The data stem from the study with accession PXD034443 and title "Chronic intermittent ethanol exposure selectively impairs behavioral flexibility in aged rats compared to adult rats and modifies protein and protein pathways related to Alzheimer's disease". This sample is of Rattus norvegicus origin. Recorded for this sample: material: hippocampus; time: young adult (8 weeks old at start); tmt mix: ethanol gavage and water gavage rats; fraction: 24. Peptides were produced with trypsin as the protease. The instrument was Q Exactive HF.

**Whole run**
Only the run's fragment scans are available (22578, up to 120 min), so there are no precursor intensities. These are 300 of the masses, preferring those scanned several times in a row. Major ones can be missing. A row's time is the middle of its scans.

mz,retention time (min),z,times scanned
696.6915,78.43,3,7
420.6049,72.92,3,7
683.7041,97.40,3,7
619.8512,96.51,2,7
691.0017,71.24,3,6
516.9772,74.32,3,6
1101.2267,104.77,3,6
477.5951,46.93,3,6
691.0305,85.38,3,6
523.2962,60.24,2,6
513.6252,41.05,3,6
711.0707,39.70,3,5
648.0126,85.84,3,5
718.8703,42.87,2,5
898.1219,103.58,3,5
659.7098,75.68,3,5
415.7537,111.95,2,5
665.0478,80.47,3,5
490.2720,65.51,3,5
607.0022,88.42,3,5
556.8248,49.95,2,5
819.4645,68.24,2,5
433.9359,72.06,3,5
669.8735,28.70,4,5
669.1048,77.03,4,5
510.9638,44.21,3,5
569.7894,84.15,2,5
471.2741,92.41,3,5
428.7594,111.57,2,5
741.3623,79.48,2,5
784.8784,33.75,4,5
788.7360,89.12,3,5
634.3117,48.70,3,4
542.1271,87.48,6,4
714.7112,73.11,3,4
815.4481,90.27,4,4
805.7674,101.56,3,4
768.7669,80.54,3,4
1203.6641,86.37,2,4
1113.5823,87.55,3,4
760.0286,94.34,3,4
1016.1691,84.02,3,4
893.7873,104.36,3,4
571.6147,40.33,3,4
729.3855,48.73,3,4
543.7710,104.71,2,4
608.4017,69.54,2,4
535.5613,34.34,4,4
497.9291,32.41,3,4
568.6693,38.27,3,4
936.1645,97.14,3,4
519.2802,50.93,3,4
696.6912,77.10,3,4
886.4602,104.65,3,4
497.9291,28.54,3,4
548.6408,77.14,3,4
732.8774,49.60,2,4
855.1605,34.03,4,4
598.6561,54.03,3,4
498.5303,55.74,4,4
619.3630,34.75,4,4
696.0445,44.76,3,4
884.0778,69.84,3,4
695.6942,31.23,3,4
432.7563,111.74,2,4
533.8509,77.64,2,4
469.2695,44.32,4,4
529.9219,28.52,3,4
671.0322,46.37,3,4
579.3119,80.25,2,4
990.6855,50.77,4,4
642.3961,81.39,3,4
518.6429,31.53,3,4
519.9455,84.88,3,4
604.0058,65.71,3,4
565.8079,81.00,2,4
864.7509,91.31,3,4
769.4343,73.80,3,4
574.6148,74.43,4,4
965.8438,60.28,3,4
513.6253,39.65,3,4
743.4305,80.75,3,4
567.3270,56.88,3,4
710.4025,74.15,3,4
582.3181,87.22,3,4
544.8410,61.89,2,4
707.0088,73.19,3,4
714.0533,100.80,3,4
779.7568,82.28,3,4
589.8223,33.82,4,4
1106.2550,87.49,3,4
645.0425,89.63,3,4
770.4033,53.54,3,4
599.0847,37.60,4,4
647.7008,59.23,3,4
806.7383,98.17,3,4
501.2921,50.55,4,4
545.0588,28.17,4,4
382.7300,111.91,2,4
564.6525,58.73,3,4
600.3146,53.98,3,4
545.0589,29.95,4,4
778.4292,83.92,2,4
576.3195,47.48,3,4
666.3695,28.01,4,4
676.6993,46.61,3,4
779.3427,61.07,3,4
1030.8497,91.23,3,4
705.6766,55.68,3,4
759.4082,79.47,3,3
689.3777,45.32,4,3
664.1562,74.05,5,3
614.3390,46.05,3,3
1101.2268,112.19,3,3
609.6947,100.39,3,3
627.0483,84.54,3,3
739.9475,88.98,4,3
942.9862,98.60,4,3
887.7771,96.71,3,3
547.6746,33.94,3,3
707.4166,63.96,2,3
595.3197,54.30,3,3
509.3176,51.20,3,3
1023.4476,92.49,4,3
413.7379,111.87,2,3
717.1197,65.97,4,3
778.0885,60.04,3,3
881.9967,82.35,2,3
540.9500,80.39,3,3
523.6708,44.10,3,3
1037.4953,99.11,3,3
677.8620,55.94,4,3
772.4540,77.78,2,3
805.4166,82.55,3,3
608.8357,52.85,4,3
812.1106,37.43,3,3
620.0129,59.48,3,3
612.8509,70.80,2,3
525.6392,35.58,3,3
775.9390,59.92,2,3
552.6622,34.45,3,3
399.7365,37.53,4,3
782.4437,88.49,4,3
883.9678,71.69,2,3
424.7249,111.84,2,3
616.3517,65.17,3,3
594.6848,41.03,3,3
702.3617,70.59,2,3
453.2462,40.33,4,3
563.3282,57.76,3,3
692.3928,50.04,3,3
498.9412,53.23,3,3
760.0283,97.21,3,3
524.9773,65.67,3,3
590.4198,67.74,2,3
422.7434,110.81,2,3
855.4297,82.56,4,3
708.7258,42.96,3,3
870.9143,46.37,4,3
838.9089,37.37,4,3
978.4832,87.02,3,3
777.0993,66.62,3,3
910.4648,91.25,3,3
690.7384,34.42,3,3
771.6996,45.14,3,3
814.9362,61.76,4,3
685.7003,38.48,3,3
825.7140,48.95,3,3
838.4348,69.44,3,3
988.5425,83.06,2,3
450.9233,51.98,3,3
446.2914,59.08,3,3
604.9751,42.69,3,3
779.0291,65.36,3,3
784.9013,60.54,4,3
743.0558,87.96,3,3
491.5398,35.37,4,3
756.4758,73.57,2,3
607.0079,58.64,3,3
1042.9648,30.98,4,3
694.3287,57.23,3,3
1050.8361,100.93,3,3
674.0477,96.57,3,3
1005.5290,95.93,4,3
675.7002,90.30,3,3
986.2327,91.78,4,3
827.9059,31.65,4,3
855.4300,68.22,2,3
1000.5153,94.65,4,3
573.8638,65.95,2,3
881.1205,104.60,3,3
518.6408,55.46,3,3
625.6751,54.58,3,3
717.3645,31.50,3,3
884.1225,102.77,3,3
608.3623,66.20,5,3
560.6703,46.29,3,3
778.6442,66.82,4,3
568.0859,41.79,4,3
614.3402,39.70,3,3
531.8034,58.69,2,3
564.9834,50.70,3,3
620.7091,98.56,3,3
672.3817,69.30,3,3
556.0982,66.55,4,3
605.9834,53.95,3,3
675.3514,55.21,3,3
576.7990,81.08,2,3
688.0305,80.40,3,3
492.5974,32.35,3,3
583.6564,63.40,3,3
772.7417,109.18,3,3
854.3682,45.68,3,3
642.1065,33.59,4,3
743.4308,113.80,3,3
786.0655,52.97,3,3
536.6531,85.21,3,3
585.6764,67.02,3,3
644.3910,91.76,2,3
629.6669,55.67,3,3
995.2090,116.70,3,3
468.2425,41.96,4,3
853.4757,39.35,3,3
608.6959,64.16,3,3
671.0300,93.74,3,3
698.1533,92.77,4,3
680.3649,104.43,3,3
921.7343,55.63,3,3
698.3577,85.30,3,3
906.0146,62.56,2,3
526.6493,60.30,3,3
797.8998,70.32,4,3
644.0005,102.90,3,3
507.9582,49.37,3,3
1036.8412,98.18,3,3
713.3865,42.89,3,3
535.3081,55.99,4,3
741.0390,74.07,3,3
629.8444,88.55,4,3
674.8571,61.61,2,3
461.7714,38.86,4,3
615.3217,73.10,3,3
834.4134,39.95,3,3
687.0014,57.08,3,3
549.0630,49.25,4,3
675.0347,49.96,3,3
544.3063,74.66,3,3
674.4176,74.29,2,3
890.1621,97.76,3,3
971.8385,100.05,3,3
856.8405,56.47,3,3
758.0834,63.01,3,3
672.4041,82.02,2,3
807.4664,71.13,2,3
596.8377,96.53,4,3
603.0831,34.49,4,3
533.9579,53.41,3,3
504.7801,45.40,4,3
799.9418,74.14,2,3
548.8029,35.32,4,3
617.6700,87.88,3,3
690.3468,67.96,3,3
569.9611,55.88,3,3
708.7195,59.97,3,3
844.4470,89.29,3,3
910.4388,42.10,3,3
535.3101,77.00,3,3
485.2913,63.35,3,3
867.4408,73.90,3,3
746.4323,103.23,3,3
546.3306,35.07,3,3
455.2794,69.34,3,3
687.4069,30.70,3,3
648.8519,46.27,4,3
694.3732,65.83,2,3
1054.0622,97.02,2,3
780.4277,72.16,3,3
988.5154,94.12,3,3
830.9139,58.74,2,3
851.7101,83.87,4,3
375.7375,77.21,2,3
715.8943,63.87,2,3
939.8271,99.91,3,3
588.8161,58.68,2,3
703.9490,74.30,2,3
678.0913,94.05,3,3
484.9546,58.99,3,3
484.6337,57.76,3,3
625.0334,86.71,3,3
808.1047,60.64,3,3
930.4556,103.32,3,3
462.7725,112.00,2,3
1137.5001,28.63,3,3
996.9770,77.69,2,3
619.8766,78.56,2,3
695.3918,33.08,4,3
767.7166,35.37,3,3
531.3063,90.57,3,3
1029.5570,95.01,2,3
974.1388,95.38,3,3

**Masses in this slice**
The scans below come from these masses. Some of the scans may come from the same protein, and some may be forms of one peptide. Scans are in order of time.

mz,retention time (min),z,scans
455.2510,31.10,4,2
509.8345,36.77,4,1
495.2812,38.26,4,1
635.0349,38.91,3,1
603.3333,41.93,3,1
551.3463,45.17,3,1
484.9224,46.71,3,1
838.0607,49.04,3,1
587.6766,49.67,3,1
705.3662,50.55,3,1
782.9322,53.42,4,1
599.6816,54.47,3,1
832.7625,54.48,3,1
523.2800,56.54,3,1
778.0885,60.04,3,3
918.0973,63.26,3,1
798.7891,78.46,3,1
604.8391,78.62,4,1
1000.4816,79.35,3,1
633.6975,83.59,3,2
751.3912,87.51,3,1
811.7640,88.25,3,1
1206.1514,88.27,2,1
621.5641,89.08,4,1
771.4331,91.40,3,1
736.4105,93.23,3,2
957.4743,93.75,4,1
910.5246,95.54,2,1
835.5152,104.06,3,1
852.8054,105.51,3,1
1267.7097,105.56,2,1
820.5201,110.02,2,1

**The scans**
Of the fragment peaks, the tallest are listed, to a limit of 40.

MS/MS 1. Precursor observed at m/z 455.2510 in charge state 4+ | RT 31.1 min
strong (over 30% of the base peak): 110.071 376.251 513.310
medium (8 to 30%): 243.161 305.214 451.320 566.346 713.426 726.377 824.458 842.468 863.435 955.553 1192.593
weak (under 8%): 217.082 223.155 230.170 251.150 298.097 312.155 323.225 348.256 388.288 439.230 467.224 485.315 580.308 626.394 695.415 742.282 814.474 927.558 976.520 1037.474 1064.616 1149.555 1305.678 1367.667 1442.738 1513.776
Peptide matches:
- (+304.21)-AHLSELHC(+57.02)DK(+304.21) - 0.99
Source protein: Hemoglobin subunit beta-1 (Hbb, P02091) (or a close relative)
Peak assignments: 110.071 is imm(H) | 217.082 is int(SE) | 223.155 is int(HL-CO) | 251.150 is int(HL) | 298.097 is int(HC(+57.02)) | 305.214 is cleaved tag | 348.256 is a1 | 376.251 is b1 | 451.320 is y1 | 467.224 is int(HLSE) | 485.315 is a2 | 513.310 is b2 | 566.346 is y2 | 626.394 is b3 | 695.415 is b4-H2O | 713.426 is b4 | 726.377 is y3 | 814.474 is a5 | 824.458 is b5-H2O | 842.468 is b5 | 863.435 is y4 | 927.558 is a6 | 955.553 is b6 | 976.520 is y5 | 1192.593 is y7 | 1305.678 is y8 | 1367.667 is b9 | 1442.738 is y9

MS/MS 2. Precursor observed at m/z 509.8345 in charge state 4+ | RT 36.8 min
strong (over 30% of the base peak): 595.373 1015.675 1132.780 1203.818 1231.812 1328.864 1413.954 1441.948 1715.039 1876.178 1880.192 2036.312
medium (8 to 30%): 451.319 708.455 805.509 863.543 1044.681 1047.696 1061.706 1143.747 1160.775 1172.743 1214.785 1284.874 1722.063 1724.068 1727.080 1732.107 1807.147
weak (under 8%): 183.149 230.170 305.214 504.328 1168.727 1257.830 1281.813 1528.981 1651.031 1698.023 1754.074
Peptide matches:
- (+304.21)-K(+304.21)RPAVAPLSGK(+304.21) - 0.99
Source protein: F-actin monooxygenase (Mical3, A0A8I6A4K7)
Peak assignments: 305.214 is cleaved tag | 451.319 is y1 | 595.373 is y3 | 708.455 is y4 | 805.509 is y5 | 1044.681 is b4-NH3 | 1061.706 is b4 | 1132.780 is a5 | 1143.747 is b5-NH3 | 1160.775 is b5 | 1203.818 is a6 | 1214.785 is b6-NH3 | 1231.812 is b6 | 1328.864 is b7 | 1413.954 is a8 | 1441.948 is b8 | 1528.981 is b9 | 2036.312 is prec

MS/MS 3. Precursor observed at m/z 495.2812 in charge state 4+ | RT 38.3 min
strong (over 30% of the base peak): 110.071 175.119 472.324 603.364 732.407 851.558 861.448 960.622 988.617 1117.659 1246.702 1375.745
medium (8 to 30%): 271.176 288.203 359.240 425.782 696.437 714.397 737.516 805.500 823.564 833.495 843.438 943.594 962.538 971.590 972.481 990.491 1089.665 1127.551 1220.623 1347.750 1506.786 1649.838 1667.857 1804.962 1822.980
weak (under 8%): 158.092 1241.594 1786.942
Peptide matches:
- (+304.21)-K(+304.21)NHEEEMLALR - 0.99
Source protein: Keratin 15 (Krt16, Q6IFU9) (or a close relative), a common contaminant
Peak assignments: 110.071 is imm(H) | 158.092 is y1-NH3 | 175.119 is y1 | 271.176 is y2-NH3 | 288.203 is y2 | 359.240 is y3 | 472.324 is y4 | 603.364 is y5 | 714.397 is y6-H2O | 732.407 is y6 | 737.516 is b1 | 823.564 is a2 | 843.438 is y7-H2O | 851.558 is b2 | 861.448 is y7 | 960.622 is a3 | 971.590 is b3-NH3 | 972.481 is y8-H2O | 988.617 is b3 | 990.491 is y8 | 1089.665 is a4 | 1117.659 is b4 | 1127.551 is y9 | 1241.594 is y10 | 1246.702 is b5 | 1347.750 is a6 | 1375.745 is b6 | 1506.786 is b7

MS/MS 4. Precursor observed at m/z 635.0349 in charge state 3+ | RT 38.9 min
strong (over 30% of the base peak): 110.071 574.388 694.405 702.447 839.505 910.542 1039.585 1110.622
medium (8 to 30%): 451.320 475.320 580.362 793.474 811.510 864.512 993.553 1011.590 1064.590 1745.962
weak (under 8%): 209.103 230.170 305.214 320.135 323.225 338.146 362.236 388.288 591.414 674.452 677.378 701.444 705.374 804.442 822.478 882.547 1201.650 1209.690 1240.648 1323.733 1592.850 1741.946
Peptide matches:
- (+304.21)-GLVQHAEAVNEK(+304.21) - 0.99
Source protein: Laminin subunit alpha 2 (Lama2, A0A8I5ZPP7)
Peak assignments: 110.071 is imm(H) | 209.103 is int(HA) | 305.214 is cleaved tag | 320.135 is int(HAE-H2O) | 338.146 is int(HAE) | 362.236 is b1 | 451.320 is y1 | 475.320 is b2 | 574.388 is b3 | 580.362 is y2 | 674.452 is a4 | 677.378 is y3-NH3 | 694.405 is y3 | 702.447 is b4 | 793.474 is y4 | 811.510 is a5 | 822.478 is b5-NH3 | 839.505 is b5 | 864.512 is y5 | 882.547 is a6 | 910.542 is b6 | 993.553 is y6 | 1011.590 is a7 | 1039.585 is b7 | 1064.590 is y7 | 1110.622 is b8 | 1201.650 is y8 | 1209.690 is b9 | 1323.733 is b10

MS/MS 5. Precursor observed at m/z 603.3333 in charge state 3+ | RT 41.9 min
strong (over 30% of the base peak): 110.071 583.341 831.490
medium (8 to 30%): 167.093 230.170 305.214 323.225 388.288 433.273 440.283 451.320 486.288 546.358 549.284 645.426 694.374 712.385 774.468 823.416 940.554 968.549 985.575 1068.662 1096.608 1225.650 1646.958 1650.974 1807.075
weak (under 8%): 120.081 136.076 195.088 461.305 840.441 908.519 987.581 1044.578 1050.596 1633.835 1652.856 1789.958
Peptide matches:
- (+304.21)-QLVEEK(+304.21)M(+15.99)ER + a sodium ion in place of a proton (+21.982 Da) (site open) - 0.40
- none of these - 0.60
Source protein: Complexin 3 (Cplx3, D4ABY0), if the peptide is right
Peak assignments: 305.214 is cleaved tag | 433.273 is b1 | 546.358 is b2 | 645.426 is b3 | 774.468 is b4

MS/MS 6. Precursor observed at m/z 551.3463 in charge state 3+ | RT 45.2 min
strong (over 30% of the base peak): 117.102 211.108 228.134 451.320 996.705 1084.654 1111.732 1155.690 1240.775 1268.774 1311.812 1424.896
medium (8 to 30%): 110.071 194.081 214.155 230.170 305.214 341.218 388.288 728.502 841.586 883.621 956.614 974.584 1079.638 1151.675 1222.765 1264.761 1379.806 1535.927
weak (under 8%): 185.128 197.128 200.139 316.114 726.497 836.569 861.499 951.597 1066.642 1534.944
Peptide matches:
- VQLAEDLK(+304.21)K(+304.21) - 0.99
Source protein: Dynamin-like GTPase OPA1, mitochondrial (Opa1, Q2TA68)
Peak assignments: 185.128 is int(LA) | 200.139 is a2 | 211.108 is b2-NH3 | 228.134 is b2 | 305.214 is cleaved tag | 316.114 is int(AED) | 341.218 is b3 | 451.320 is y1 | 883.621 is y2 | 996.705 is y3 | 1111.732 is y4 | 1222.765 is y5-H2O | 1240.775 is y5 | 1311.812 is y6 | 1424.896 is y7 | 1534.944 is y8-H2O | 1535.927 is y8-NH3

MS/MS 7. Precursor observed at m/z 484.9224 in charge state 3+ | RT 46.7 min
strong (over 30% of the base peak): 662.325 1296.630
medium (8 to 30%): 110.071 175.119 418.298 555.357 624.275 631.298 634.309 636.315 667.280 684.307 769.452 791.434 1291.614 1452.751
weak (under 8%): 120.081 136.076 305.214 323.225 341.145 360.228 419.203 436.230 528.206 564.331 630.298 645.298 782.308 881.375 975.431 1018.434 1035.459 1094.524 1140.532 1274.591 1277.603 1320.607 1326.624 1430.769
Peptide matches:
- (+304.21)-LHVDPENFR and a sodium ion in place of a proton (+21.982 Da), position not fixed by the fragments - 0.90
Source protein: Hemoglobin subunit beta-1 (Hbb, P02091) (or a close relative)
Peak assignments: 110.071 is imm(H) | 120.081 is imm(F) | 175.119 is y1 | 305.214 is cleaved tag | 341.145 is int(PEN) | 418.298 is b1 | 419.203 is y3-NH3 | 436.230 is y3 | 555.357 is b2 | 645.298 is y5-NH3 | 662.325 is y5 | 782.308 is y6-NH3 | 791.434 is b4 | 881.375 is y7-NH3 | 1018.434 is y8-NH3 | 1035.459 is y8 | 1452.751 is prec

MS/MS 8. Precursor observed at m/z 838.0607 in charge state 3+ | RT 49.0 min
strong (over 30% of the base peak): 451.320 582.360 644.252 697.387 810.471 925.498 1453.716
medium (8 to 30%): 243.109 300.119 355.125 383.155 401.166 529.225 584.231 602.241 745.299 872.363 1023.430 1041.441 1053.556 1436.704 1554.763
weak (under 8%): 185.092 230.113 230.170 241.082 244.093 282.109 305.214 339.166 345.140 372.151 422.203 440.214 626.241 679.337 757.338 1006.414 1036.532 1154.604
Peptide matches:
- EENQTGPTTTPSDTQDLDMK(+304.21) - 0.99
Source protein: Paralemmin-1 (Palm, Q920Q0)
Peak assignments: 185.092 is int(PS) | 230.113 is int(QT) | 241.082 is b2-H2O | 243.109 is int(NQ) | 244.093 is int(EN) | 282.109 is int(PSD-H2O) | 300.119 is int(PSD) | 305.214 is cleaved tag | 345.140 is a3 | 355.125 is b3-H2O | 372.151 is int(ENQ) | 401.166 is int(TPSD) | 451.320 is y1 | 529.225 is int(PSDTQ) | 582.360 is y2 | 584.231 is b5-H2O | 602.241 is b5 | 644.252 is int(PSDTQD) | 697.387 is y3 | 810.471 is y4 | 925.498 is y5 | 1036.532 is y6-NH3 | 1041.441 is b10-H2O | 1053.556 is y6 | 1154.604 is y7 | 1453.716 is y10 | 1554.763 is y11

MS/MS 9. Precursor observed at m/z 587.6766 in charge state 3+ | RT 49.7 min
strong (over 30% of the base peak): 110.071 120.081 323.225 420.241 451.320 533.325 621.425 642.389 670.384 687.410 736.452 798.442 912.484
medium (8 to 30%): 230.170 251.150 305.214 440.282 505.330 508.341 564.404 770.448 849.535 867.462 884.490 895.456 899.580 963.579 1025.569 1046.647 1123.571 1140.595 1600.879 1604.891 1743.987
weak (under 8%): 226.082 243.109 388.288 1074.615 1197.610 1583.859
Peptide matches:
- (+304.21)-DLHQNLDGLK(+304.21) - 0.99
Source protein: Laminin subunit alpha 2 (Lama2, A0A8I5ZPP7)
Peak assignments: 110.071 is imm(H) | 243.109 is int(QN) | 251.150 is int(LH) | 305.214 is cleaved tag | 420.241 is b1 | 451.320 is y1 | 505.330 is a2 | 533.325 is b2 | 564.404 is y2 | 621.425 is y3 | 642.389 is a3 | 670.384 is b3 | 736.452 is y4 | 770.448 is a4 | 798.442 is b4 | 849.535 is y5 | 884.490 is a5 | 895.456 is b5-NH3 | 912.484 is b5 | 963.579 is y6 | 1025.569 is b6 | 1074.615 is y7-NH3 | 1123.571 is b7-NH3 | 1140.595 is b7 | 1197.610 is b8

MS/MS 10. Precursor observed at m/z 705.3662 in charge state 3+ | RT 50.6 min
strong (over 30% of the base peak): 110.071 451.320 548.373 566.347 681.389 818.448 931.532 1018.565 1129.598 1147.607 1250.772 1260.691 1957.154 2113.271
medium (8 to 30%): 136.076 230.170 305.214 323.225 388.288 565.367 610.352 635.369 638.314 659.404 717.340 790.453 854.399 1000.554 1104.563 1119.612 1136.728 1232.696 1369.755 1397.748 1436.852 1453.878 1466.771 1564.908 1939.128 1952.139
Peptide matches:
- (+304.21)-GTFAHLSELHC(+47.98)DK(+304.21) - 0.90
Source protein: Hemoglobin subunit beta-1 (Hbb, P02091) (or a close relative)
Peak assignments: 110.071 is imm(H) | 305.214 is cleaved tag | 451.320 is y1 | 566.347 is y2 | 610.352 is b3 | 681.389 is b4 | 717.340 is y3 | 790.453 is a5 | 818.448 is b5 | 854.399 is y4 | 931.532 is b6 | 1000.554 is b7-H2O | 1018.565 is b7 | 1119.612 is a8 | 1129.598 is b8-H2O | 1147.607 is b8 | 1232.696 is a9 | 1260.691 is b9 | 1369.755 is a10 | 1397.748 is b10

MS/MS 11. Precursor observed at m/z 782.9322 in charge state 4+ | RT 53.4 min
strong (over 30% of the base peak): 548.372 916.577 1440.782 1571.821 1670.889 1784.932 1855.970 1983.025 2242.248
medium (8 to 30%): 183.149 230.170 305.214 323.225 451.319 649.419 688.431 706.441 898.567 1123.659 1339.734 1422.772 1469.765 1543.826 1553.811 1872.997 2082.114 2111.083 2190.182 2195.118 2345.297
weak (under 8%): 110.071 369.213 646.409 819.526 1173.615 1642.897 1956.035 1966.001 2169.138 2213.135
Peptide matches:
- (+304.21)-EEQK(+304.21)SETMVNAQQTPLGTPK(+304.21) - 0.99
Source protein: Paralemmin-1 (Palm, Q920Q0)
Peak assignments: 305.214 is cleaved tag | 369.213 is int(TPLG) | 451.319 is y1 | 548.372 is y2 | 649.419 is y3 | 688.431 is y4-H2O | 706.441 is y4 | 819.526 is y5 | 898.567 is y6-H2O | 916.577 is y6 | 1123.659 is b4 | 1339.734 is b6 | 1422.772 is b7-H2O | 1440.782 is b7 | 1543.826 is a8 | 1553.811 is b8-H2O | 1571.821 is b8 | 1642.897 is a9 | 1670.889 is b9 | 1784.932 is b10 | 1855.970 is b11 | 1966.001 is b12-H2O | 2195.118 is b14-H2O | 2213.135 is b14

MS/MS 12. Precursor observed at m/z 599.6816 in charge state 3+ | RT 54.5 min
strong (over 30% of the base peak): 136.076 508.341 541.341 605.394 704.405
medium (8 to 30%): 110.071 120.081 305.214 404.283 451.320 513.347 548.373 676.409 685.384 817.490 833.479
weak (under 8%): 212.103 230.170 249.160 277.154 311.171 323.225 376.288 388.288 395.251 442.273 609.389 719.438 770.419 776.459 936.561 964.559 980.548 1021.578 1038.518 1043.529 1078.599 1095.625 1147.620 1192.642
Peptide matches:
- (+304.21)-VHYLFGGNPGK(+304.21) - 0.99
Source protein: Muskelin (Mkln1, Q99PV3)
Peak assignments: 110.071 is imm(H) | 120.081 is imm(F) | 136.076 is imm(Y) | 212.103 is int(NP) | 249.160 is int(YL-CO) | 277.154 is int(YL) | 305.214 is cleaved tag | 376.288 is a1 | 404.283 is b1 | 451.320 is y1 | 508.341 is y2 | 513.347 is a2 | 541.341 is b2 | 605.394 is y3 | 676.409 is a3 | 704.405 is b3 | 719.438 is y4 | 776.459 is y5 | 817.490 is b4 | 833.479 is y6 | 936.561 is a5 | 964.559 is b5 | 980.548 is y7 | 1021.578 is b6 | 1078.599 is b7 | 1192.642 is b8

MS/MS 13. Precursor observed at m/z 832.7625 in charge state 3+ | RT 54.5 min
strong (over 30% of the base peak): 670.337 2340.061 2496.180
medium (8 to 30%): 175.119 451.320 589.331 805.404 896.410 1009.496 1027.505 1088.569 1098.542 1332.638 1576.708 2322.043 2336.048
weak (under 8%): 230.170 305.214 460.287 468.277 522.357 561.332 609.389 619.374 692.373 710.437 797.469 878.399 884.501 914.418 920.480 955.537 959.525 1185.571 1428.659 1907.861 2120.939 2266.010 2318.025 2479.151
Peptide matches:
- (+304.21)-SC(+57.02)SSTSLASAGDIASSTSAK(+304.21) - 0.99
Source protein: UPF0688 protein C1orf174 homolog (Q5M951)
Peak assignments: 305.214 is cleaved tag | 451.320 is y1 | 522.357 is y2 | 609.389 is y3 | 710.437 is y4 | 797.469 is y5 | 884.501 is y6 | 896.410 is b6-H2O | 914.418 is b6 | 920.480 is y17-H2O^2+ | 955.537 is y7 | 1009.496 is b7-H2O | 1027.505 is b7 | 1098.542 is b8 | 1185.571 is b9 | 1428.659 is b12

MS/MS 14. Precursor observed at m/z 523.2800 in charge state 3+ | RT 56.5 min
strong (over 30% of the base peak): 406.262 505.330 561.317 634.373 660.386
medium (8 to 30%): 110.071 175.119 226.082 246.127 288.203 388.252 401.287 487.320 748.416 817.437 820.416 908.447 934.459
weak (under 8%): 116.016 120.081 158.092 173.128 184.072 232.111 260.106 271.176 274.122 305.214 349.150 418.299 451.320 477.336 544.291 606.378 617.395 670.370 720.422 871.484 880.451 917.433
Peptide matches:
- (+304.21)-TVENC(+57.02)VC(+57.02)ILR - 0.99
Source protein: Catenin delta 2 (Ctnnd2, F1M787)
Peak assignments: 158.092 is y1-NH3 | 175.119 is y1 | 232.111 is int(C(+57.02)V-CO) | 246.127 is int(C(+57.02)I-CO) | 260.106 is int(C(+57.02)V) | 271.176 is y2-NH3 | 274.122 is int(C(+57.02)I) | 288.203 is y2 | 305.214 is cleaved tag | 401.287 is y3 | 406.262 is b1 | 477.336 is a2 | 487.320 is b2-H2O | 505.330 is b2 | 544.291 is y4-NH3 | 561.317 is y4 | 606.378 is a3 | 634.373 is b3 | 660.386 is y5 | 720.422 is a4 | 748.416 is b4 | 820.416 is y6 | 880.451 is a5 | 908.447 is b5 | 917.433 is y7-NH3 | 934.459 is y7

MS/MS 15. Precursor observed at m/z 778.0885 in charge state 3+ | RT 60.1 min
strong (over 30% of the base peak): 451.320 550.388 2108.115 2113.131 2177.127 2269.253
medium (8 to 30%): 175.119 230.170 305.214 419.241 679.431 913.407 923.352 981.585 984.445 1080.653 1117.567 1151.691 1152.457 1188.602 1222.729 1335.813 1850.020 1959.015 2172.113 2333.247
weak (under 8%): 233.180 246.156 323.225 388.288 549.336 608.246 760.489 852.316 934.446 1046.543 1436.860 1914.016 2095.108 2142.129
Peptide matches:
- (+304.21)-DK(+304.21)EVAALTSQM(+15.99)DMLR - 0.90
Source protein: CAP-Gly domain-containing linker protein 2 (Clip2, O55156)
Peak assignments: 175.119 is y1 | 305.214 is cleaved tag | 419.241 is y3 | 981.585 is b3 | 1080.653 is b4 | 1117.567 is y10-CH4SO | 1151.691 is b5 | 1188.602 is y11-CH4SO | 1222.729 is b6 | 1335.813 is b7 | 1436.860 is b8 | 1850.020 is b12-CH4SO | 1914.016 is b12

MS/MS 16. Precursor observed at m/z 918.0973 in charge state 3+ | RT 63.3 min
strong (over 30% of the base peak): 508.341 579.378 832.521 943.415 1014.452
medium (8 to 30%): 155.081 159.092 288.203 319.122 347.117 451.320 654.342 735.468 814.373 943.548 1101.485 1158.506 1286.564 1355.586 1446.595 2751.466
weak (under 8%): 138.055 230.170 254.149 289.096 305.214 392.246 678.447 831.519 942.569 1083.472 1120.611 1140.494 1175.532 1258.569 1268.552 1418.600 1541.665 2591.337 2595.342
Peptide matches:
- (+304.21)-SFDC(+57.02)EASGQC(+57.02)WC(+57.02)QPGVAGK(+304.21) - 0.99
Source protein: Laminin subunit alpha 2 (Lama2, A0A8I5ZPP7)
Peak assignments: 155.081 is int(PG) | 159.092 is imm(W) | 254.149 is int(PGV) | 289.096 is int(QC(+57.02)) | 305.214 is cleaved tag | 319.122 is int(C(+57.02)W-CO) | 347.117 is int(C(+57.02)W) | 392.246 is b1 | 451.320 is y1 | 508.341 is y2 | 579.378 is y3 | 654.342 is b3 | 678.447 is y4 | 735.468 is y5 | 814.373 is b4 | 832.521 is y6 | 943.415 is b5 | 943.548 is y7-NH3 | 1014.452 is b6 | 1083.472 is b7-H2O | 1101.485 is b7 | 1120.611 is y8 | 1140.494 is b8-H2O | 1158.506 is b8 | 1258.569 is a9 | 1268.552 is b9-H2O | 1286.564 is b9 | 1418.600 is a10 | 1446.595 is b10

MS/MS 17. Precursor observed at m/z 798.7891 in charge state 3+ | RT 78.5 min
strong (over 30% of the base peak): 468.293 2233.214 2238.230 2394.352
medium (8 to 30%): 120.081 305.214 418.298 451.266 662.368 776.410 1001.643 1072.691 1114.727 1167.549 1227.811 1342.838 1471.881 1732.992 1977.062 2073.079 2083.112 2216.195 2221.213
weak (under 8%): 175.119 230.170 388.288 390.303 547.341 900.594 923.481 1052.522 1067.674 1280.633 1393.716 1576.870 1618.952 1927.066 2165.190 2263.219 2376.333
Peptide matches:
- (+304.21)-IEDNFEDIITK(+304.21)PPVR - 0.99
Source protein: Cytoplasmic dynein 1 light intermediate chain 1 (Dync1li1, Q9QXU8)
Peak assignments: 120.081 is imm(F) | 175.119 is y1 | 305.214 is cleaved tag | 390.303 is a1 | 418.298 is b1 | 451.266 is y4-NH3 | 468.293 is y4 | 547.341 is b2 | 662.368 is b3 | 776.410 is b4 | 900.594 is y5 | 923.481 is b5 | 1001.643 is y6 | 1052.522 is b6 | 1114.727 is y7 | 1167.549 is b7 | 1227.811 is y8 | 1280.633 is b8 | 1342.838 is y9 | 1393.716 is b9 | 1471.881 is y10 | 1618.952 is y11 | 1732.992 is y12 | 1927.066 is b11 | 1977.062 is y14 | 2394.352 is prec

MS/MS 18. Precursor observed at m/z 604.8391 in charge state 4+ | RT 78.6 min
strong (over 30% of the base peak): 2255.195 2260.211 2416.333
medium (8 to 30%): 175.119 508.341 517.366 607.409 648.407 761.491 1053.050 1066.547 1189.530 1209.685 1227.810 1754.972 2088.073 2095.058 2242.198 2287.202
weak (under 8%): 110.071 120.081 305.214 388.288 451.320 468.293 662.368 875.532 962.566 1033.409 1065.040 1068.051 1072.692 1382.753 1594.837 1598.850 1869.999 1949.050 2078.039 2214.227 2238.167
Peptide matches:
- (+304.21)-IEDNFEDIITK(+304.21)PPVR with a sodium ion in place of a proton (+21.982 Da); the site is not settled - 0.40
- none of these - 0.60
Source protein: Cytoplasmic dynein 1 light intermediate chain 1 (Dync1li1, Q9QXU8), if the peptide is right
Peak assignments: 120.081 is imm(F) | 175.119 is y1 | 305.214 is cleaved tag | 468.293 is y4 | 662.368 is b3 | 1189.530 is b7 | 1227.810 is y8 | 1754.972 is y12 | 1869.999 is y13 | 1949.050 is b11 | 2416.333 is prec

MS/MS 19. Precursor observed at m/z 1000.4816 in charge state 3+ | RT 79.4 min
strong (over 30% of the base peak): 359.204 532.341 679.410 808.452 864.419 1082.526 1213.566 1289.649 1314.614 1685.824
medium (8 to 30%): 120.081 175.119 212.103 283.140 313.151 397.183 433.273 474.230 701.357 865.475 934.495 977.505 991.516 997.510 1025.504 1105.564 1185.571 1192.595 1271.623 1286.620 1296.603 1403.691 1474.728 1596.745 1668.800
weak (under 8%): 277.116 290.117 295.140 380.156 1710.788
Peptide matches:
- (+304.21)-GAVFEGC(+57.02)GMTPNANPSQIYNIDPSR - 0.99
Source protein: Serine--tRNA ligase, mitochondrial (Sars2, D3ZM09)
Peak assignments: 120.081 is imm(F) | 175.119 is y1 | 212.103 is int(PN) | 277.116 is int(FE) | 283.140 is int(PNA) | 290.117 is int(GMT) | 295.140 is int(TPN-H2O) | 313.151 is int(TPN) | 359.204 is y3 | 397.183 is int(PNAN) | 433.273 is b2 | 474.230 is y4 | 532.341 is b3 | 679.410 is b4 | 701.357 is y6 | 808.452 is b5 | 864.419 is y7 | 865.475 is b6 | 977.505 is y8 | 997.510 is a7 | 1025.504 is b7 | 1082.526 is b8 | 1105.564 is y9 | 1185.571 is a9 | 1192.595 is y10 | 1213.566 is b9 | 1286.620 is a10 | 1289.649 is y11 | 1296.603 is b10-H2O | 1314.614 is b10 | 1403.691 is y12 | 1474.728 is y13 | 1596.745 is b13 | 1668.800 is y15-NH3 | 1685.824 is y15 | 1710.788 is b14

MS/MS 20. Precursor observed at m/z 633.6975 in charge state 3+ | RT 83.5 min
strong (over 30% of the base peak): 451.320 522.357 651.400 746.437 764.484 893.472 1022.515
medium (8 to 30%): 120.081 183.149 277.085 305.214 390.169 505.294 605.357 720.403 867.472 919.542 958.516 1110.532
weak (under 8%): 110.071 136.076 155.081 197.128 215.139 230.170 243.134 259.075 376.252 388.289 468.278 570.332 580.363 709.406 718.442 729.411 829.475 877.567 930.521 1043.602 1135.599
Peptide matches:
- (+304.21)-AEQLM(+15.99)EILEAK(+304.21) - 0.99
Source protein: Cytochrome P450, family 46, subfamily a, polypeptide 1 (Cyp46a1, A0ABK0LFA2)
Peak assignments: 215.139 is int(EI-CO) | 243.134 is int(EI) | 259.075 is int(M(+15.99)E-H2O) | 277.085 is int(M(+15.99)E) | 305.214 is cleaved tag | 376.252 is b1 | 390.169 is int(LM(+15.99)E) | 451.320 is y1 | 505.294 is b2 | 522.357 is y2 | 605.357 is a3 | 651.400 is y3 | 718.442 is a4 | 729.411 is b4-NH3 | 746.437 is b4 | 764.484 is y4 | 829.475 is b5-CH4SO | 877.567 is y5 | 893.472 is b5 | 958.516 is b6-CH4SO | 1022.515 is b6 | 1135.599 is b7

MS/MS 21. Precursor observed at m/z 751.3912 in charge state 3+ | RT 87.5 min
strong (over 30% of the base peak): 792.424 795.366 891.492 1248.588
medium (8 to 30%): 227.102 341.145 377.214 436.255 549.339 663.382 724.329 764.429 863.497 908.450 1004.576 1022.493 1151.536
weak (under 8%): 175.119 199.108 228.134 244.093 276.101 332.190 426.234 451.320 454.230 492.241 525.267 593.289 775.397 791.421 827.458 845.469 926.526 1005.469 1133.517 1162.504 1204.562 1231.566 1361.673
Peptide matches:
- (+304.21)-MLNEVIPENLAMTDTTR - 0.99
Source protein: Reticulon-3 (Rtn3, Q6RJR6)
Peak assignments: 175.119 is y1 | 199.108 is int(PE-CO) | 227.102 is int(PE) | 228.134 is int(LN) | 244.093 is int(NE) | 341.145 is int(PEN) | 377.214 is y3 | 436.255 is b1 | 454.230 is int(IPEN) | 492.241 is y4 | 525.267 is int(PENLA) | 549.339 is b2 | 593.289 is y5 | 663.382 is b3 | 724.329 is y6 | 764.429 is a4 | 775.397 is b4-NH3 | 792.424 is b4 | 795.366 is y7 | 863.497 is a5 | 891.492 is b5 | 908.450 is y8 | 1004.576 is b6 | 1005.469 is y9-NH3 | 1022.493 is y9 | 1133.517 is y10-H2O | 1151.536 is y10 | 1231.566 is y11-NH3 | 1248.588 is y11 | 1361.673 is y12

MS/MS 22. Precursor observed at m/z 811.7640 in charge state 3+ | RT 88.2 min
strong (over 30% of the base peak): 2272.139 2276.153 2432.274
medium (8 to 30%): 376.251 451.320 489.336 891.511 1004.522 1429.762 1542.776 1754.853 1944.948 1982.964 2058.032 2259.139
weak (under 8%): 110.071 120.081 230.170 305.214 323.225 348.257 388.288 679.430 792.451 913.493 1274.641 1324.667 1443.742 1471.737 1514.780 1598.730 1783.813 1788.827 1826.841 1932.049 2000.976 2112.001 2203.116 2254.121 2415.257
Peptide matches: not identified

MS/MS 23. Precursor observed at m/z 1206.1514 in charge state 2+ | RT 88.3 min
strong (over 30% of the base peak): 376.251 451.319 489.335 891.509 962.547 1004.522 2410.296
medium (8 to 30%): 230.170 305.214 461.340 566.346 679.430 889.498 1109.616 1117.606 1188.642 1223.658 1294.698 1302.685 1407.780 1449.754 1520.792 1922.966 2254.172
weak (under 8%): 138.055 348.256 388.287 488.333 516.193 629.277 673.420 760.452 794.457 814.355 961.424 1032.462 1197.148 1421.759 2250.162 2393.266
Peptide matches:
- (+304.21)-ALPSSEDLANFAPDLDK(+304.21) - 0.99
Source protein: Dynamin-like GTPase OPA1, mitochondrial (Opa1, Q2TA68)
Peak assignments: 305.214 is cleaved tag | 348.256 is a1 | 376.251 is b1 | 451.319 is y1 | 461.340 is a2 | 489.335 is b2 | 516.193 is int(PSSED) | 566.346 is y2 | 629.277 is int(PSSEDL) | 673.420 is b4 | 679.430 is y3 | 760.452 is b5 | 794.457 is y4 | 889.498 is b6 | 891.509 is y5 | 962.547 is y6 | 1004.522 is b7 | 1109.616 is y7 | 1117.606 is b8 | 1188.642 is b9 | 1197.148 is prec-H2O^2+ | 1223.658 is y8 | 1294.698 is y9 | 1302.685 is b10 | 1407.780 is y10 | 1421.759 is a11 | 1449.754 is b11 | 1520.792 is b12 | 1922.966 is y15

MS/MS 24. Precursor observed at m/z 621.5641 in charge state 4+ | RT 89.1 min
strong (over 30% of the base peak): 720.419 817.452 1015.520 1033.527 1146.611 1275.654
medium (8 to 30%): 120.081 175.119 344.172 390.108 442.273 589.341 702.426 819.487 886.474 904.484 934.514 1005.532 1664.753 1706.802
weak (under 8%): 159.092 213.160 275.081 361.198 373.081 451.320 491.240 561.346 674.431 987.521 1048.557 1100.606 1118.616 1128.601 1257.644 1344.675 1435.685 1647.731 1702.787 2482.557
Peptide matches:
- (+304.21)-HFIDSELEC(+57.02)NDVVLFWR - 0.99
Source protein: Dynamin-like GTPase OPA1, mitochondrial (Opa1, Q2TA68)
Peak assignments: 120.081 is imm(F) | 159.092 is imm(W) | 175.119 is y1 | 213.160 is int(VL) | 275.081 is int(C(+57.02)N) | 344.172 is y2-NH3 | 361.198 is y2 | 390.108 is int(C(+57.02)ND) | 442.273 is b1 | 491.240 is y3-NH3 | 561.346 is a2 | 589.341 is b2 | 674.431 is a3 | 702.426 is b3 | 720.419 is y5 | 817.452 is b4 | 819.487 is y6 | 886.474 is b5-H2O | 904.484 is b5 | 934.514 is y7 | 1005.532 is a6 | 1015.520 is b6-H2O | 1033.527 is b6 | 1048.557 is y8 | 1118.616 is a7 | 1128.601 is b7-H2O | 1146.611 is b7 | 1257.644 is b8-H2O | 1275.654 is b8 | 1435.685 is b9 | 1647.731 is b11-NH3 | 1664.753 is b11

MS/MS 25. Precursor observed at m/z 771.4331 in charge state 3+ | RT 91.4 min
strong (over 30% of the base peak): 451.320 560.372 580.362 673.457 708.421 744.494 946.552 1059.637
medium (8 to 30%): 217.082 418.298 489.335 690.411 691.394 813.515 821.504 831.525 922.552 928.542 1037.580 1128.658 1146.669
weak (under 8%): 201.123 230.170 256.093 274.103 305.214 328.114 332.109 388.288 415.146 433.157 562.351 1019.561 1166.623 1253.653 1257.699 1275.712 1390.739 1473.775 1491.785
Peptide matches:
- (+304.21)-LAALASDLSEDTLQEK(+304.21) - 0.99
Source protein: Nuclear pore complex protein Nup133 (Nup133, D3Z8B2)
Peak assignments: 201.123 is int(LS) | 217.082 is int(SE) | 256.093 is int(ASD-H2O) | 274.103 is int(ASD) | 305.214 is cleaved tag | 332.109 is int(SED) | 418.298 is b1 | 433.157 is int(SEDT) | 451.320 is y1 | 489.335 is b2 | 560.372 is b3 | 562.351 is y2-H2O | 580.362 is y2 | 673.457 is b4 | 690.411 is y3-H2O | 691.394 is y3-NH3 | 708.421 is y3 | 744.494 is b5 | 813.515 is b6-H2O | 821.504 is y4 | 831.525 is b6 | 922.552 is y5 | 928.542 is b7-H2O | 946.552 is b7 | 1019.561 is y6-H2O | 1037.580 is y6 | 1059.637 is b8 | 1128.658 is b9-H2O | 1146.669 is b9 | 1166.623 is y7 | 1253.653 is y8 | 1257.699 is b10-H2O | 1275.712 is b10 | 1390.739 is b11 | 1473.775 is b12-H2O | 1491.785 is b12

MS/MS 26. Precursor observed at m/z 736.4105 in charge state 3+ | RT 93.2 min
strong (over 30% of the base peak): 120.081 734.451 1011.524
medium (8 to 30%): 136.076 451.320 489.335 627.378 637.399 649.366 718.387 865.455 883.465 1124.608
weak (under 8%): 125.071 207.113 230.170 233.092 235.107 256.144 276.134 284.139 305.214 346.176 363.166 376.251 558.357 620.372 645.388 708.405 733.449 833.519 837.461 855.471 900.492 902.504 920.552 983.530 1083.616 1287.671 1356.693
Peptide matches:
- (+304.21)-ALC(+57.02)SFQIYSVPWK(+304.21) - 0.99
Source protein: Cystatin-C (Cst3, P14841)
Peak assignments: 120.081 is imm(F) | 136.076 is imm(Y) | 207.113 is int(SF-CO) | 235.107 is int(SF) | 256.144 is int(PW-CO) | 276.134 is int(FQ) | 284.139 is int(PW) | 305.214 is cleaved tag | 363.166 is int(SFQ) | 376.251 is b1 | 451.320 is y1 | 489.335 is b2 | 620.372 is y2-NH3 | 637.399 is y2 | 649.366 is b3 | 718.387 is b4-H2O | 734.451 is y3 | 833.519 is y4 | 855.471 is a5 | 865.455 is b5-H2O | 883.465 is b5 | 920.552 is y5 | 983.530 is a6 | 1011.524 is b6 | 1083.616 is y6 | 1124.608 is b7 | 1287.671 is b8 | 1356.693 is b9-H2O

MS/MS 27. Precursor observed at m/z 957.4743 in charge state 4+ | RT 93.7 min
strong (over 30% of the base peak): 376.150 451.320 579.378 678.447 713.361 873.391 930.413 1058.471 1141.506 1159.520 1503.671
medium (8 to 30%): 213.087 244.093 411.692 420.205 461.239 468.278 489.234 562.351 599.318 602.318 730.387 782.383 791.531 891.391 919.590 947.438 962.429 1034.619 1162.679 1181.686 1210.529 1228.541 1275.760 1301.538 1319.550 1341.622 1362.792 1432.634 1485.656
Peptide matches:
- (+304.21)-YMNC(+57.02)GQTC(+57.02)IAPDYILC(+57.02)EASLQDQIVQK(+304.21) - 0.99
Source protein: Aldehyde dehydrogenase family 3 member A2 (Aldh3a2, A0A8I6AF13)
Peak assignments: 213.087 is int(PD) | 244.093 is int(QD) | 376.150 is int(PDY) | 451.320 is y1 | 468.278 is b1 | 489.234 is int(PDYI) | 562.351 is y2-NH3 | 579.378 is y2 | 599.318 is b2 | 602.318 is int(PDYIL) | 678.447 is y3 | 713.361 is b3 | 791.531 is y4 | 873.391 is b4 | 919.590 is y5 | 930.413 is b5 | 1034.619 is y6 | 1058.471 is b6 | 1141.506 is b7-H2O | 1159.520 is b7 | 1162.679 is y7 | 1275.760 is y8 | 1301.538 is b8-H2O | 1319.550 is b8 | 1362.792 is y9 | 1432.634 is b9 | 1485.656 is b10-H2O | 1503.671 is b10

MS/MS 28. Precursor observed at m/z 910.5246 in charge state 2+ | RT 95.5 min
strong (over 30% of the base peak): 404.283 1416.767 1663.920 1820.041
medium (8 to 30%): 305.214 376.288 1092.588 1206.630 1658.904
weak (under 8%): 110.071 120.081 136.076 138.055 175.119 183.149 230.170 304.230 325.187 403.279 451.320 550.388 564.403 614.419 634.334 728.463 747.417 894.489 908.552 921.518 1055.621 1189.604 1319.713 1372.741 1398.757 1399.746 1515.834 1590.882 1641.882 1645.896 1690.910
Peptide matches:
- (+304.21)-VPINPTFISMAIGR - 0.99
Source protein: WASH complex subunit 5 (Washc5, A0A8I6AFP0)
Peak assignments: 120.081 is imm(F) | 175.119 is y1 | 305.214 is cleaved tag | 325.187 is int(PIN) | 376.288 is a1 | 404.283 is b1 | 614.419 is b3 | 634.334 is y6 | 728.463 is b4 | 747.417 is y7 | 894.489 is y8 | 908.552 is b6-H2O | 1055.621 is b7-H2O | 1092.588 is y10 | 1189.604 is y11-NH3 | 1206.630 is y11 | 1319.713 is y12 | 1398.757 is y13-H2O | 1399.746 is y13-NH3 | 1416.767 is y13 | 1820.041 is prec

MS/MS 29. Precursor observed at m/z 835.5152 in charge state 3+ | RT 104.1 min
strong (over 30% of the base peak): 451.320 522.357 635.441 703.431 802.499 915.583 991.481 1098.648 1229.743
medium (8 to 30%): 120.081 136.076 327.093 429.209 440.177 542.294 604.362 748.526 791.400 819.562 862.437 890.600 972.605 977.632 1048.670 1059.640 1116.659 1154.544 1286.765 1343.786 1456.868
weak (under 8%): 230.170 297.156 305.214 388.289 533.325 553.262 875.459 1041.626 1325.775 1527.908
Peptide matches:
- (+304.21)-LDAVVIGSGIGGLASAAILAK(+304.21) - 0.99
Source protein: All-trans-retinol 13,14-reductase (Retsat, A0ABK0LTG2)
Peak assignments: 305.214 is cleaved tag | 451.320 is y1 | 522.357 is y2 | 533.325 is b2 | 604.362 is b3 | 635.441 is y3 | 703.431 is b4 | 748.526 is y4 | 802.499 is b5 | 819.562 is y5 | 890.600 is y6 | 915.583 is b6 | 972.605 is b7 | 977.632 is y7 | 1041.626 is b8-H2O | 1048.670 is y8 | 1059.640 is b8 | 1098.648 is b9-H2O | 1116.659 is b9 | 1229.743 is b10 | 1286.765 is b11 | 1325.775 is b12-H2O | 1343.786 is b12 | 1456.868 is b13 | 1527.908 is b14

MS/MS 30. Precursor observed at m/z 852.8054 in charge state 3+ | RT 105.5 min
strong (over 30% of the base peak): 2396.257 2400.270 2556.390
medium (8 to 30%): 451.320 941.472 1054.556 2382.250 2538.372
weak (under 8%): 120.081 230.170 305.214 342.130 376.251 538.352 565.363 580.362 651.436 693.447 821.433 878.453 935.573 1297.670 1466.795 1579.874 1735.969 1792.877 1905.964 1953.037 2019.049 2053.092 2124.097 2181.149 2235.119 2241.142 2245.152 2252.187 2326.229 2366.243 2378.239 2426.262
Peptide matches: unknown

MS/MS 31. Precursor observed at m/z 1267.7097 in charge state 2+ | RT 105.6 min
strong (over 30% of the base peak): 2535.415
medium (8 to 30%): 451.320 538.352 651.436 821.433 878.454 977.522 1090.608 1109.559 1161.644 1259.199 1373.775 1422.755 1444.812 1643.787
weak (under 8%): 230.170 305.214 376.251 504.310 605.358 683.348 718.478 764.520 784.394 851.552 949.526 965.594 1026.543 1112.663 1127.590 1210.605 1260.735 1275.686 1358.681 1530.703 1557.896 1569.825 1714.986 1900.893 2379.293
Peptide matches:
- (+304.21)-AGATSEGVLANFFNSLLSK(+304.21) - 0.99
Source protein: Cytoplasmic dynein 1 light intermediate chain 1 (Dync1li1, Q9QXU8)
Peak assignments: 305.214 is cleaved tag | 376.251 is b1 | 451.320 is y1 | 504.310 is b3 | 538.352 is y2 | 605.358 is b4 | 651.436 is y3 | 764.520 is y4 | 821.433 is b6 | 851.552 is y5 | 878.454 is b7 | 949.526 is a8 | 965.594 is y6 | 977.522 is b8 | 1090.608 is b9 | 1112.663 is y7 | 1161.644 is b10 | 1259.199 is prec-NH3^2+ | 1275.686 is b11 | 1373.775 is y9 | 1422.755 is b12 | 1444.812 is y10 | 1557.896 is y11 | 1569.825 is b13

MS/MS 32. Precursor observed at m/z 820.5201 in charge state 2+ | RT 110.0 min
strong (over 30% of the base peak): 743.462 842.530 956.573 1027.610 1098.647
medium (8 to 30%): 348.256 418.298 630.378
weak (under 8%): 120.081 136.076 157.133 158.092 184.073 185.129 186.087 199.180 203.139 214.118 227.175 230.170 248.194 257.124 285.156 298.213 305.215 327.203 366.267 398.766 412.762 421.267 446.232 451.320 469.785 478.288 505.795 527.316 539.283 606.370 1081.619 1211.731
Peptide matches:
- (+304.21)-LPDLVNAAILLAL - 0.99
Source protein: Nuclear pore complex protein Nup133 (Nup133, D3Z8B2)
Peak assignments: 158.092 is int(NA-CO) | 185.129 is y2-H2O | 186.087 is int(NA) | 199.180 is int(IL-CO) | 203.139 is y2 | 214.118 is int(VN) | 227.175 is int(IL) | 257.124 is int(NAA) | 285.156 is int(VNA) | 298.213 is y3-H2O | 305.215 is cleaved tag | 327.203 is int(LVN) | 418.298 is b1 | 539.283 is int(PDLVN) | 630.378 is b3 | 743.462 is b4 | 842.530 is b5 | 956.573 is b6 | 1027.610 is b7 | 1081.619 is b8-NH3 | 1098.647 is b8 | 1211.731 is b9

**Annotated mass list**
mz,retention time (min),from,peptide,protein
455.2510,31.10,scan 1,(+304.21)-AHLSELHC(+57.02)DK(+304.21),Hbb (or a close relative)
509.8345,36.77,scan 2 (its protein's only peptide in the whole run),(+304.21)-K(+304.21)RPAVAPLSGK(+304.21),Mical3 (rests on one peptide)
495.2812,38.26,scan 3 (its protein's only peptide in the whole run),(+304.21)-K(+304.21)NHEEEMLALR,"Krt16 (or a close relative), a contaminant (rests on one peptide)"
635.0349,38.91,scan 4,(+304.21)-GLVQHAEAVNEK(+304.21),Lama2
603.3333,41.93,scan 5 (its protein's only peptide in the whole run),(+304.21)-QLVEEK(+304.21)M(+15.99)ER + a sodium ion in place of a proton (+21.982 Da) (site open) (only a guess),"Cplx3, if the peptide is right (rests on one peptide)"
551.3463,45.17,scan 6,VQLAEDLK(+304.21)K(+304.21),Opa1
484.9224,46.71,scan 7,(+304.21)-LHVDPENFR with a sodium ion in place of a proton (+21.982 Da); the site is not settled,Hbb (or a close relative)
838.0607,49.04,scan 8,EENQTGPTTTPSDTQDLDMK(+304.21),Palm
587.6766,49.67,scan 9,(+304.21)-DLHQNLDGLK(+304.21),Lama2
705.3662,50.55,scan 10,(+304.21)-GTFAHLSELHC(+47.98)DK(+304.21),Hbb (or a close relative)
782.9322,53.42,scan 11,(+304.21)-EEQK(+304.21)SETMVNAQQTPLGTPK(+304.21),Palm
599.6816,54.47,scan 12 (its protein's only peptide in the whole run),(+304.21)-VHYLFGGNPGK(+304.21),Mkln1 (rests on one peptide)
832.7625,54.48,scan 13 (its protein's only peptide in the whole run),(+304.21)-SC(+57.02)SSTSLASAGDIASSTSAK(+304.21),UPF0688 protein C1orf174 homolog (Q5M951) (rests on one peptide)
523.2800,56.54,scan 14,(+304.21)-TVENC(+57.02)VC(+57.02)ILR,Ctnnd2
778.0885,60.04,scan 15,(+304.21)-DK(+304.21)EVAALTSQM(+15.99)DMLR,Clip2
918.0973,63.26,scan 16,(+304.21)-SFDC(+57.02)EASGQC(+57.02)WC(+57.02)QPGVAGK(+304.21),Lama2
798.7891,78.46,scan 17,(+304.21)-IEDNFEDIITK(+304.21)PPVR,Dync1li1
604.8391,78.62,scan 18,(+304.21)-IEDNFEDIITK(+304.21)PPVR with a sodium ion in place of a proton (+21.982 Da) (unlocalised) (only a guess),"Dync1li1, if the peptide is right"
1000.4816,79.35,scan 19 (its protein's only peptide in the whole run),(+304.21)-GAVFEGC(+57.02)GMTPNANPSQIYNIDPSR,Sars2 (rests on one peptide)
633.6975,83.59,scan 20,(+304.21)-AEQLM(+15.99)EILEAK(+304.21),Cyp46a1
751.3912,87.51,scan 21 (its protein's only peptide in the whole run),(+304.21)-MLNEVIPENLAMTDTTR,Rtn3 (rests on one peptide)
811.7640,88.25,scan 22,unlabelled,-
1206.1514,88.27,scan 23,(+304.21)-ALPSSEDLANFAPDLDK(+304.21),Opa1
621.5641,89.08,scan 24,(+304.21)-HFIDSELEC(+57.02)NDVVLFWR,Opa1
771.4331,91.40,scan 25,(+304.21)-LAALASDLSEDTLQEK(+304.21),Nup133
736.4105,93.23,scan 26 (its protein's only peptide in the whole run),(+304.21)-ALC(+57.02)SFQIYSVPWK(+304.21),Cst3 (rests on one peptide)
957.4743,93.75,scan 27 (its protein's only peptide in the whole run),(+304.21)-YMNC(+57.02)GQTC(+57.02)IAPDYILC(+57.02)EASLQDQIVQK(+304.21),Aldh3a2 (rests on one peptide)
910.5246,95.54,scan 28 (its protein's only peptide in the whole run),(+304.21)-VPINPTFISMAIGR,Washc5 (rests on one peptide)
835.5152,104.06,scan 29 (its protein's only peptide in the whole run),(+304.21)-LDAVVIGSGIGGLASAAILAK(+304.21),Retsat (rests on one peptide)
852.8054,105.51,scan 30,unlabelled,-
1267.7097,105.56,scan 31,(+304.21)-AGATSEGVLANFFNSLLSK(+304.21),Dync1li1
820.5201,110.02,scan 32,(+304.21)-LPDLVNAAILLAL,Nup133

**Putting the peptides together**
- Scans 1, 7 and 10: 3 peptides of Hemoglobin subunit beta-1 (Hbb, P02091). These scans cover residues 84-105 of its 147 residues. Each could also come from a close relative.
- Scans 4, 9 and 16: 3 peptides of Laminin subunit alpha 2 (Lama2, A0A8I5ZPP7). These scans cover residues 1063-1081, 1771-1782 and 2144-2153 of its 3203 residues.
- Scans 6, 23 and 24: 3 peptides of Dynamin-like GTPase OPA1, mitochondrial (Opa1, Q2TA68). These scans cover residues 155-171, 866-882 and 933-941 of its 960 residues.
- Scans 8 and 11: 2 peptides of Paralemmin-1 (Palm, Q920Q0). These scans cover residues 128-147 and 354-373 of its 383 residues.
- Scans 17 and 31: 2 peptides of Cytoplasmic dynein 1 light intermediate chain 1 (Dync1li1, Q9QXU8). These scans cover residues 345-359 and 436-454 of its 523 residues. Scan 18 may belong here too.
- Scans 25 and 32: 2 peptides of Nuclear pore complex protein Nup133 (Nup133, D3Z8B2). These scans cover residues 658-670 and 974-989 of its 1154 residues.